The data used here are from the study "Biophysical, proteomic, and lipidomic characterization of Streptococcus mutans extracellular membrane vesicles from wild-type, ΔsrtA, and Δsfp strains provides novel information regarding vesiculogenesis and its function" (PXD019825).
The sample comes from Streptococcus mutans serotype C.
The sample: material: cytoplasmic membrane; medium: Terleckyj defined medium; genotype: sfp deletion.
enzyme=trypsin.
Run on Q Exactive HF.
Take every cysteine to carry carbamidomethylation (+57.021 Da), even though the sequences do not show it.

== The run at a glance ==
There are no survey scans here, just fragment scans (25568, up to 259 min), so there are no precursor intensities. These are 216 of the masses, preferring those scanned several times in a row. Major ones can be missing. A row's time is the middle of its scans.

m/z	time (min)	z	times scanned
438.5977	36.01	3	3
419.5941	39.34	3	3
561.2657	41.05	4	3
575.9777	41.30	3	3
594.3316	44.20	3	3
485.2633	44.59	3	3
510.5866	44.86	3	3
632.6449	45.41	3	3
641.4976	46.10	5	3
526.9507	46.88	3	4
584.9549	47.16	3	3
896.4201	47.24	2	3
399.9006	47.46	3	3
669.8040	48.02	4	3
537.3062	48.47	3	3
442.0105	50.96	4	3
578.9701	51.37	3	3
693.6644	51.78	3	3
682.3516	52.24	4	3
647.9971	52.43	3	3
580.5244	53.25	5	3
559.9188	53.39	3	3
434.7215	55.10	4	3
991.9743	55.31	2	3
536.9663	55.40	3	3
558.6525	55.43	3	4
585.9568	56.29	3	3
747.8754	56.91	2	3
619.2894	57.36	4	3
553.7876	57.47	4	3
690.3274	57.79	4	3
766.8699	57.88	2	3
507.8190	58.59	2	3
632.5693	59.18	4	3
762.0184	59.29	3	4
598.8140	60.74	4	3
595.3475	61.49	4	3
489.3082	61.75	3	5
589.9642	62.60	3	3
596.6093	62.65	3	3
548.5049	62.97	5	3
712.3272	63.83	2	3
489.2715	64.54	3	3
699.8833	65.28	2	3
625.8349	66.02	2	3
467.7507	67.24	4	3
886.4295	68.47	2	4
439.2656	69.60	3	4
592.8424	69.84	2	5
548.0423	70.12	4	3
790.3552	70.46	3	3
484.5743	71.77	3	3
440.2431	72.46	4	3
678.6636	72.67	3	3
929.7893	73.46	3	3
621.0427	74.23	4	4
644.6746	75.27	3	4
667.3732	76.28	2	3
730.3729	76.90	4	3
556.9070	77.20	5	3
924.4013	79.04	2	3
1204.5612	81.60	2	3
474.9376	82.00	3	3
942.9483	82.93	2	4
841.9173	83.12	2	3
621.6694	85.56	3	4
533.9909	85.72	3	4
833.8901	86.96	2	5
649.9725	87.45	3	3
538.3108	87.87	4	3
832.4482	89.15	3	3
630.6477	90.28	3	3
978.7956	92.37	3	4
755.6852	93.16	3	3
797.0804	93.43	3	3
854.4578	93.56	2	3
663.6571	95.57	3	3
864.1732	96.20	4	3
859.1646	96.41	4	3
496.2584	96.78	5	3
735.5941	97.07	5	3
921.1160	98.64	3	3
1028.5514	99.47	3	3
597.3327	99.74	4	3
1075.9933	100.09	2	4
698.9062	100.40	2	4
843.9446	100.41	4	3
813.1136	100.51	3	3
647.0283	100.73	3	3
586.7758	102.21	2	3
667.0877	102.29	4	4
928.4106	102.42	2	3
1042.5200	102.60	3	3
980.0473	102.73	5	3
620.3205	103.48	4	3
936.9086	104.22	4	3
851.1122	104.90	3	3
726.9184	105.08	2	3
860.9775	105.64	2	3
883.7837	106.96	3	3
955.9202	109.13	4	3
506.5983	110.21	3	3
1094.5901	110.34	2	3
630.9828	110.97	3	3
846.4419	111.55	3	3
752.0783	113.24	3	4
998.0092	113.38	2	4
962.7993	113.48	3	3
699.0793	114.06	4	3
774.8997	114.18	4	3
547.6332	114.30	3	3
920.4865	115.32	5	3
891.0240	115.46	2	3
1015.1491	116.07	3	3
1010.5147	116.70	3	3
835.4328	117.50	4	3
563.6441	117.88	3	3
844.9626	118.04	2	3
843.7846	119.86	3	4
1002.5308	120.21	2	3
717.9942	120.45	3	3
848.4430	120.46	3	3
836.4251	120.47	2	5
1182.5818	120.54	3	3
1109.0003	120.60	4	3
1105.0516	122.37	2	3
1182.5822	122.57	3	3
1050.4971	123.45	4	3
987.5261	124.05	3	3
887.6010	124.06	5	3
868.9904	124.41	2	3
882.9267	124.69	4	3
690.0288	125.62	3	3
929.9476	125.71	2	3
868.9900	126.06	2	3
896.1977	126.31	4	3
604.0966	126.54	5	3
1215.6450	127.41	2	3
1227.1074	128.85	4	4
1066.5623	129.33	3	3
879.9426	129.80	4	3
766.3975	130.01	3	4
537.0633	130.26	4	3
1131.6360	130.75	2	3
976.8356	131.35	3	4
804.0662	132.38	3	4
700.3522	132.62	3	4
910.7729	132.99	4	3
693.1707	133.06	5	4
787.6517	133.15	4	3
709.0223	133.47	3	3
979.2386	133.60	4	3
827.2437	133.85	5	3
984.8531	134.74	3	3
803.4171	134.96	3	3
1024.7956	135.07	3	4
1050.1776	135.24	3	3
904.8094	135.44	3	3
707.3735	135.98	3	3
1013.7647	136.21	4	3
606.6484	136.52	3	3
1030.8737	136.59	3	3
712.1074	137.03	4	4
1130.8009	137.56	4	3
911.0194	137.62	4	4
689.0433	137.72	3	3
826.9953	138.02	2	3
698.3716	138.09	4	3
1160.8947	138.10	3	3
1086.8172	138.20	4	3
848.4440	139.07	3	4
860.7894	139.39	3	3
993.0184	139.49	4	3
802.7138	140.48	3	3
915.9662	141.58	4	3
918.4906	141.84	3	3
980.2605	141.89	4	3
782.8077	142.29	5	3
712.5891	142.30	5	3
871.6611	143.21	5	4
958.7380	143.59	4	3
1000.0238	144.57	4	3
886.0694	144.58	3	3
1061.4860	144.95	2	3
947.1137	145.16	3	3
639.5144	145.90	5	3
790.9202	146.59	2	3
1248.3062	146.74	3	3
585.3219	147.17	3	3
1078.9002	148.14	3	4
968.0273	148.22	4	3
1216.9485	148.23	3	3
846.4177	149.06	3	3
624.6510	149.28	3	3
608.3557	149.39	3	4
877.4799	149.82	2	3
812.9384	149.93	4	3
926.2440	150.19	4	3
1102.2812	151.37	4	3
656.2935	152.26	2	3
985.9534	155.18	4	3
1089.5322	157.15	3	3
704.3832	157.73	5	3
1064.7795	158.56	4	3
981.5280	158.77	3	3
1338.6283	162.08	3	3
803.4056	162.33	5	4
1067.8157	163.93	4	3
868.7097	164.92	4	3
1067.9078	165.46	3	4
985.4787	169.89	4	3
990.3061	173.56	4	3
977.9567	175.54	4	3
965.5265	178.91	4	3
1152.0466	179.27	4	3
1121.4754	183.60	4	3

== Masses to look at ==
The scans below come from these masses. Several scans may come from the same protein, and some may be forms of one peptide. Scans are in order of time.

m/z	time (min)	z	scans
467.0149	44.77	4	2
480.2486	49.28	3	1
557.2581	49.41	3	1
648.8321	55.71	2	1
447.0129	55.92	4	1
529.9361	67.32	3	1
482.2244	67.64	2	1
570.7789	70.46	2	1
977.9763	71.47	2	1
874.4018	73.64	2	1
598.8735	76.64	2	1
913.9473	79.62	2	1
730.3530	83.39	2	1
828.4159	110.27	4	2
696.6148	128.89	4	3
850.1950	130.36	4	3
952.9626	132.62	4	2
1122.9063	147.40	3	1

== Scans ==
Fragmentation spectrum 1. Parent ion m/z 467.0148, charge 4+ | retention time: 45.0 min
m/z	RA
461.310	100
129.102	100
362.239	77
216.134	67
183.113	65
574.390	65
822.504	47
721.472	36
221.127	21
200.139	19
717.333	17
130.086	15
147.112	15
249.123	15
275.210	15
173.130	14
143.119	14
Sequences that fit:
1) QVVGKDTDTVTFLVSKK 90%
Protein: 30S ribosomal protein S1 (rpsA, A0AAX1K3H4)
What each peak is: {"129.10": "y(1)-H2O", "130.09": "y(1)-NH3", "147.11": "y(1)", "200.14": "a(2)", "216.13": "internal-SK", "221.13": "internal-TF-CO", "249.12": "internal-TF", "275.21": "y(2)", "362.24": "y(3)", "461.31": "y(4)", "574.39": "y(5)", "721.47": "y(6)", "822.50": "y(7)"}

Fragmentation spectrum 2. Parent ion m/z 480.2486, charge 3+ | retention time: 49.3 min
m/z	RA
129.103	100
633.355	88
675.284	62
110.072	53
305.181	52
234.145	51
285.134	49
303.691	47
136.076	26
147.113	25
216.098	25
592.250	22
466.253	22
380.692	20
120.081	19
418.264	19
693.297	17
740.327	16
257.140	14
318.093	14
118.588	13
Sequences that fit:
1) HFSYGTLSQIASK 99%
Protein: Protein DltD (dlt4, Q7BU39)
What each peak is: {"110.07": "immonium H", "120.08": "immonium F", "129.10": "y(1)-H2O", "136.08": "immonium Y", "147.11": "y(1)", "216.10": "internal-SQ", "234.15": "y(2)", "257.14": "a(2)", "285.13": "b(2)", "305.18": "y(3)", "418.26": "y(4)", "592.25": "b(5)", "633.36": "y(6)", "675.28": "b(6)-H2O", "693.30": "b(6)"}

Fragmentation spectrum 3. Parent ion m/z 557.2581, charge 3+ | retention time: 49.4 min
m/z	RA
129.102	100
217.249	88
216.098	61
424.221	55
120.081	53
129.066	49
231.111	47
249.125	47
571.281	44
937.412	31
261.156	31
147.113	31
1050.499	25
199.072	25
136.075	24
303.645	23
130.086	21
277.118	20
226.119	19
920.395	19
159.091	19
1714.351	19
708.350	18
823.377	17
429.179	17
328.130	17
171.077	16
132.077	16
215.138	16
Sequences that fit:
1) TNQFEINDHFYNK 99%
Protein: Protein DltD (dlt4, Q7BU39)
What each peak is: {"120.08": "immonium F", "129.10": "y(1)-H2O", "130.09": "y(1)-NH3", "136.08": "immonium Y", "147.11": "y(1)", "199.07": "b(2)-NH3", "216.10": "b(2)", "249.13": "internal-FE-CO", "261.16": "y(2)", "277.12": "internal-FE", "424.22": "y(3)", "571.28": "y(4)", "708.35": "y(5)", "823.38": "y(6)", "920.40": "y(7)-NH3", "937.41": "y(7)", "1050.50": "y(8)"}

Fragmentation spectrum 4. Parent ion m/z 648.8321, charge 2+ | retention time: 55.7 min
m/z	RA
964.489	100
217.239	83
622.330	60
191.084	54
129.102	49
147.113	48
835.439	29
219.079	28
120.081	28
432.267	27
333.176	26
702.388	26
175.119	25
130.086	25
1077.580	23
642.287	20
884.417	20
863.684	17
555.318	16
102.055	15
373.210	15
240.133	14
Sequences that fit:
1) RAIDVFFDGEK 90%
Protein: pyridoxal kinase (thiD, Q8DWH0)
What each peak is: {"102.06": "immonium E", "120.08": "immonium F", "129.10": "y(1)-H2O", "130.09": "y(1)-NH3", "147.11": "y(1)", "333.18": "y(3)", "555.32": "b(5)", "702.39": "b(6)", "964.49": "b(8)"}

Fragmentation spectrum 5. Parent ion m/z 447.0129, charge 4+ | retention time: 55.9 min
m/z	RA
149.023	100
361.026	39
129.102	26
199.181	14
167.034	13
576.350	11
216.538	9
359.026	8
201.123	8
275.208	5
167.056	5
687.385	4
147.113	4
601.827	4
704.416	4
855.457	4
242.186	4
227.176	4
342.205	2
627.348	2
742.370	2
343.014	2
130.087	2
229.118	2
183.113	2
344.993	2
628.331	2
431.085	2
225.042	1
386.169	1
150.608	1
Sequences that fit:
1) LLDIKPSSNLQGMIKK 90%
Protein: Protein DltD (dlt4, Q7BU39)
What each peak is: {"129.10": "y(1)-H2O", "130.09": "y(1)-NH3", "147.11": "y(1)", "199.18": "a(2)", "227.18": "b(2)", "275.21": "y(2)", "342.21": "b(3)", "576.35": "y(5)", "601.83": "y(11) 2+", "687.39": "y(6)-NH3", "704.42": "y(6)"}

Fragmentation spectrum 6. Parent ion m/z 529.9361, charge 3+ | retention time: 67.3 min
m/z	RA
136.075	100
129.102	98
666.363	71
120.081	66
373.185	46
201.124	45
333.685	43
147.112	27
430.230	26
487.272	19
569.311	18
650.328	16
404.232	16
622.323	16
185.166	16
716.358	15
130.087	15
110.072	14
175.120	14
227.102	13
Sequences that fit:
1) KWATYTGNPFQFK 90%
Protein: Protein DltD (dlt4, Q7BU39)
What each peak is: {"120.08": "immonium F", "129.10": "y(1)-H2O", "130.09": "y(1)-NH3", "136.08": "immonium Y", "147.11": "y(1)", "333.69": "y(5) 2+", "373.19": "internal-PFQ", "404.23": "y(3)-H2O", "487.27": "b(4)", "569.31": "y(4)", "650.33": "b(5)", "666.36": "y(5)"}

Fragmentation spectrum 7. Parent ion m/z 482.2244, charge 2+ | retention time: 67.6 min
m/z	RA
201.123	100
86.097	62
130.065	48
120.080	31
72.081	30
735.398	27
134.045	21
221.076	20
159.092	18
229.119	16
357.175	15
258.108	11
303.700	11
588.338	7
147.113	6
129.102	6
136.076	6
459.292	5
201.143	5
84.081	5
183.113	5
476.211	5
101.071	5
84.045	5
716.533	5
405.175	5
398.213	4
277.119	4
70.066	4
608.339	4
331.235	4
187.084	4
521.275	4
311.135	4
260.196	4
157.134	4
Sequences that fit:
1) QEVISWSD 95%
Protein: NAD(P)H-dependent oxidoreductase (IGS65_000725, A0AAX1K3V7)
What each peak is: {"72.08": "immonium V", "84.05": "immonium E-H2O", "86.10": "immonium L/I", "101.07": "a(1)", "134.05": "y(1)", "159.09": "immonium W", "221.08": "y(2)", "258.11": "b(2)", "357.18": "b(3)"}

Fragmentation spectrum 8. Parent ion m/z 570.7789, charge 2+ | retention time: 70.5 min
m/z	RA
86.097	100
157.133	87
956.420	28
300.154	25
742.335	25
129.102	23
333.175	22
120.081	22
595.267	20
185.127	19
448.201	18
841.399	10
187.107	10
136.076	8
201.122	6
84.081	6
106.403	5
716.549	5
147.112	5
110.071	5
Sequences that fit:
1) AIDVFFDGEK 90%
Protein: pyridoxal kinase (thiD, Q8DWH0)
What each peak is: {"84.08": "immonium K-NH3", "86.10": "immonium L/I", "120.08": "immonium F", "129.10": "y(1)-H2O", "147.11": "y(1)", "157.13": "a(2)", "185.13": "b(2)", "300.15": "b(3)", "333.18": "y(3)", "448.20": "y(4)", "595.27": "y(5)", "742.34": "y(6)", "841.40": "y(7)", "956.42": "y(8)"}

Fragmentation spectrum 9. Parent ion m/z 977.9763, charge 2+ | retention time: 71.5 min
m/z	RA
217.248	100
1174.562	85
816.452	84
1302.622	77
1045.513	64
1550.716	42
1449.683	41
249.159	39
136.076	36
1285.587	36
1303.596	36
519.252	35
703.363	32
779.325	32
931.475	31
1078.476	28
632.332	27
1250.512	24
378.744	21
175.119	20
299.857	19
Sequences that fit:
1) LYQTFQENDLALTNER 99%
Protein: NAD(P)H-dependent oxidoreductase (IGS65_000725, A0AAX1K3V7)
What each peak is: {"136.08": "immonium Y", "175.12": "y(1)", "249.16": "a(2)", "519.25": "y(4)", "632.33": "y(5)", "703.36": "y(6)", "816.45": "y(7)", "931.48": "y(8)", "1045.51": "y(9)", "1174.56": "y(10)", "1285.59": "y(11)-NH3", "1302.62": "y(11)", "1449.68": "y(12)", "1550.72": "y(13)"}

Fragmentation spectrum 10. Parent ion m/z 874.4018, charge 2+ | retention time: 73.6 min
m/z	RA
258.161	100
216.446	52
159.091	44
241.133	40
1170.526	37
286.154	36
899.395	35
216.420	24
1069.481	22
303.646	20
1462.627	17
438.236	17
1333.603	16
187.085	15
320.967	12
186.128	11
Sequences that fit:
1) WVEYTGLSQDMYQK 90%
Protein: Protein DltD (dlt4, Q7BU39)
What each peak is: {"159.09": "immonium W", "258.16": "a(2)", "286.15": "b(2)", "438.24": "y(3)", "899.40": "y(7)", "1069.48": "y(9)", "1170.53": "y(10)", "1333.60": "y(11)", "1462.63": "y(12)"}

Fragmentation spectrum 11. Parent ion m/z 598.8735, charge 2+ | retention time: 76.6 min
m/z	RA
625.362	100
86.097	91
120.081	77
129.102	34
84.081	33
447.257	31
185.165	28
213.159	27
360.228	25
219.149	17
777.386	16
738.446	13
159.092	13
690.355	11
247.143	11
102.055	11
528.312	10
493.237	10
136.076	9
Sequences that fit:
1) VIFVIPPVNAK 99%
Protein: Protein DltD (dlt4, Q7BU39)
What each peak is: {"84.08": "immonium K-NH3", "86.10": "immonium L/I", "120.08": "immonium F", "129.10": "y(1)-H2O", "185.17": "a(2)", "213.16": "b(2)", "219.15": "internal-FV-CO", "247.14": "internal-FV", "360.23": "b(3)", "528.31": "y(5)", "625.36": "y(6)", "738.45": "y(7)"}

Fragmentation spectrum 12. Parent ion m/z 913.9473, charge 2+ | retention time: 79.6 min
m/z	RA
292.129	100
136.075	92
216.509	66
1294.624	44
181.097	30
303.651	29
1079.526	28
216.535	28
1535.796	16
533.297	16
Sequences that fit:
1) YQLQSQGFDNIADLSK 60%
Protein: Protein DltD (dlt4, Q7BU39), if the peptide is right
What each peak is: {"136.08": "immonium Y", "292.13": "b(2)", "533.30": "y(5)", "1079.53": "y(10)", "1294.62": "b(11)", "1535.80": "y(14)"}

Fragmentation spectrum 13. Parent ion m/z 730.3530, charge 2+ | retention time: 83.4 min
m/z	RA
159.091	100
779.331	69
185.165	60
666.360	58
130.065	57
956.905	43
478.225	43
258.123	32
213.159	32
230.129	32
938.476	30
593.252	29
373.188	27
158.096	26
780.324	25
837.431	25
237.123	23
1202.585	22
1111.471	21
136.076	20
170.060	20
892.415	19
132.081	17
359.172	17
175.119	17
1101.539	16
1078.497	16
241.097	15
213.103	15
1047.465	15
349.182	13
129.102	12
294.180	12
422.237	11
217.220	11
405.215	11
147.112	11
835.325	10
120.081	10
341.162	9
Compared with scan 6, the neutral mass is about 128.10 Da lighter. The peaks in common include that scan's y(1) and y(5). Moved by the same mass: that scan's b(4) to 359.17 (b(3) here).
Sequences that fit:
1) WATYTGNPFQFK 99%
Protein: Protein DltD (dlt4, Q7BU39)
What each peak is: {"120.08": "immonium F", "129.10": "y(1)-H2O", "136.08": "immonium Y", "147.11": "y(1)", "159.09": "immonium W", "230.13": "a(2)", "258.12": "b(2)", "294.18": "y(2)", "341.16": "b(3)-H2O", "359.17": "b(3)", "373.19": "internal-PFQ", "405.22": "y(3)-NH3", "422.24": "y(3)", "666.36": "y(5)", "837.43": "y(7)", "938.48": "y(8)", "1101.54": "y(9)", "1202.59": "y(10)"}

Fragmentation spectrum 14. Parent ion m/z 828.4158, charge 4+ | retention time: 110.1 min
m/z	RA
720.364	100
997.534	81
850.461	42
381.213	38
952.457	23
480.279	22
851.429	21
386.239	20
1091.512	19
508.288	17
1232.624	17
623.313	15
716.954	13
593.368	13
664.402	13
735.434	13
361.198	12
Sequences that fit: none found
Seems to contain ions of: DATDGVQSVHVAVNHPDEINTLFDAAIVYAK, charge 4, m/z 828.16; its peaks: y(3) 381.21, y(4) 480.28, y(5) 593.37, y(6) 664.40, y(8) 850.46, y(9) 997.53

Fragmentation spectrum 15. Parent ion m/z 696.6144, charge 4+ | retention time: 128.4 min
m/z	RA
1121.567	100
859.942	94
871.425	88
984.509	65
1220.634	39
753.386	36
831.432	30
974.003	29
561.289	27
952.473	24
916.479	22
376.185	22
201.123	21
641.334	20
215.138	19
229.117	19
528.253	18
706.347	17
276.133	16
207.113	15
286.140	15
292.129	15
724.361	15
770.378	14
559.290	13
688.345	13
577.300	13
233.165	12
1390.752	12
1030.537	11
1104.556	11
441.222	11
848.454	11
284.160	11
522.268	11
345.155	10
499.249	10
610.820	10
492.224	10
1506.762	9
Sequences that fit:
1) LTSFGAFIDLGGVDGLVHITELSHER 99%
Protein: 30S ribosomal protein S1 (rpsA, A0AAX1K3H4)
What each peak is: {"201.12": "internal-LS", "215.14": "b(2)", "229.12": "internal-ID", "276.13": "internal-FGA", "284.16": "b(3)-H2O", "286.14": "internal-DLG", "292.13": "internal-SFG", "376.19": "internal-FID", "441.22": "y(3)", "528.25": "y(4)", "559.29": "b(6)-H2O", "561.29": "y(9) 2+", "577.30": "b(6)", "610.82": "y(10) 2+", "641.33": "y(5)", "706.35": "b(7)-H2O", "724.36": "b(7)", "753.39": "y(13) 2+", "770.38": "y(6)", "831.43": "y(15) 2+", "859.94": "y(16) 2+", "871.43": "y(7)", "916.48": "y(17) 2+", "952.47": "b(9)", "974.00": "y(18) 2+", "984.51": "y(8)", "1030.54": "y(19) 2+", "1121.57": "y(9)", "1220.63": "y(10)", "1390.75": "y(12)"}

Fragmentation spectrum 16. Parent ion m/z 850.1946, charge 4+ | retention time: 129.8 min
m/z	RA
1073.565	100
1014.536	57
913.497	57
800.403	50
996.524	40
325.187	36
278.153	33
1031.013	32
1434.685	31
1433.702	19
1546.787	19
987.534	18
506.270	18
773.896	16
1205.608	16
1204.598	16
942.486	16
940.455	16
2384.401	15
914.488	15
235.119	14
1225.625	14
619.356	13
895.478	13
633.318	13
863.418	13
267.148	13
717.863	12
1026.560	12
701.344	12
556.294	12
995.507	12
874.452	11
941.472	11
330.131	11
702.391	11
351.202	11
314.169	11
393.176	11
Sequences that fit:
1) FFPHTAVITPNLAEAELLTQMPIKNLDDMK 90%
Protein: pyridoxal kinase (thiD, Q8DWH0)
What each peak is: {"235.12": "internal-PH", "267.15": "a(2)", "278.15": "y(2)", "314.17": "internal-LAE", "325.19": "internal-PNL", "393.18": "y(3)", "506.27": "internal-PHTAV", "556.29": "b(10) 2+", "619.36": "internal-PHTAVI", "701.34": "b(6)", "773.90": "y(13) 2+", "800.40": "b(7)", "863.42": "y(7)", "895.48": "b(8)-H2O", "913.50": "b(8)", "996.52": "b(9)-H2O", "1014.54": "b(9)", "1073.57": "y(9)", "1204.60": "y(10)", "1205.61": "y(10) iso1", "1225.63": "b(11)", "1433.70": "y(12)", "1546.79": "y(13)"}

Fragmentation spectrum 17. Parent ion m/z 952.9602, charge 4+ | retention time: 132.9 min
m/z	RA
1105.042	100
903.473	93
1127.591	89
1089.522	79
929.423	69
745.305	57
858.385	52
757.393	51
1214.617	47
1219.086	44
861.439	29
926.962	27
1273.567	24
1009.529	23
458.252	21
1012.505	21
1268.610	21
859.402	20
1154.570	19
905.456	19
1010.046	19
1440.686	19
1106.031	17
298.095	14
Sequences that fit:
1) VYNDQKIPKEDMDFILDCAWLSPSSVGLEPWR 60%
Protein: NAD(P)H-dependent oxidoreductase (IGS65_000725, A0AAX1K3V7), if the peptide is right
What each peak is: {"458.25": "y(3)", "757.39": "y(6)", "861.44": "b(7)", "1012.51": "y(9)-H2O", "1127.59": "y(10)", "1214.62": "y(11)"}

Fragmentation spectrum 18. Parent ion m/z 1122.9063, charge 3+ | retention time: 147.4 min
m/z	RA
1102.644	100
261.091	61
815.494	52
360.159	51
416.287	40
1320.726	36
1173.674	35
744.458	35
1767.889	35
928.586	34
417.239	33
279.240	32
Sequences that fit:
1) MEVLDYPLLANNNIGAGCTFASSIASQIVLGK 90%
Protein: pyridoxal kinase (thiD, Q8DWH0)
What each peak is: {"261.09": "b(2)", "360.16": "b(3)", "416.29": "y(4)", "744.46": "y(7)", "815.49": "y(8)", "928.59": "y(9)", "1102.64": "y(11)", "1173.67": "y(12)", "1320.73": "y(13)", "1767.89": "b(17)-H2O"}

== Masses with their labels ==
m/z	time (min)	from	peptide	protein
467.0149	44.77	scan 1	QVVGKDTDTVTFLVSKK	rpsA
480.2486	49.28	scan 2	HFSYGTLSQIASK	dlt4
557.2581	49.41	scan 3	TNQFEINDHFYNK	dlt4
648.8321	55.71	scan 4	RAIDVFFDGEK	thiD
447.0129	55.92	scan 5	LLDIKPSSNLQGMIKK	dlt4
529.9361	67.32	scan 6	KWATYTGNPFQFK	dlt4
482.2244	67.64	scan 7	QEVISWSD	NAD(P)H-dependent oxidoreductase (A0AAX1K3V7)
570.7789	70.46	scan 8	AIDVFFDGEK	thiD
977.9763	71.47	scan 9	LYQTFQENDLALTNER	NAD(P)H-dependent oxidoreductase (A0AAX1K3V7)
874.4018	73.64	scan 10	WVEYTGLSQDMYQK	dlt4
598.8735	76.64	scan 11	VIFVIPPVNAK	dlt4
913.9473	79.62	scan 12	YQLQSQGFDNIADLSK (uncertain)	dlt4, if the peptide is right
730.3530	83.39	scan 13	WATYTGNPFQFK	dlt4
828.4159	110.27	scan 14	not assigned	-
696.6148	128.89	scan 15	LTSFGAFIDLGGVDGLVHITELSHER	rpsA
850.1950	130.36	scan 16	FFPHTAVITPNLAEAELLTQMPIKNLDDMK	thiD
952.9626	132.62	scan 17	VYNDQKIPKEDMDFILDCAWLSPSSVGLEPWR (uncertain)	NAD(P)H-dependent oxidoreductase (A0AAX1K3V7), if the peptide is right
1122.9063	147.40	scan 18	MEVLDYPLLANNNIGAGCTFASSIASQIVLGK	thiD

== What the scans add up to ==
- Scans 1 and 15: 2 peptides of 30S ribosomal protein S1 (rpsA, A0AAX1K3H4). These scans cover residues 75-91 and 204-229 of its 399 residues.
- Scans 2, 3, 5, 6, 10, 11 and 13: 7 peptides of Protein DltD (dlt4, Q7BU39). These scans cover residues 174-189, 241-253, 261-273, 314-338 and 409-421 of its 421 residues. Scan 12 may belong here too.
- Scans 4, 8, 16 and 18: 4 peptides of pyridoxal kinase (thiD, Q8DWH0). These scans cover residues 126-155 and 181-223 of its 255 residues.
- Scans 7 and 9: 2 peptides of NAD(P)H-dependent oxidoreductase (IGS65_000725, A0AAX1K3V7). These scans cover residues 120-135 and 214-221 of its 221 residues. Scan 17 may belong here too.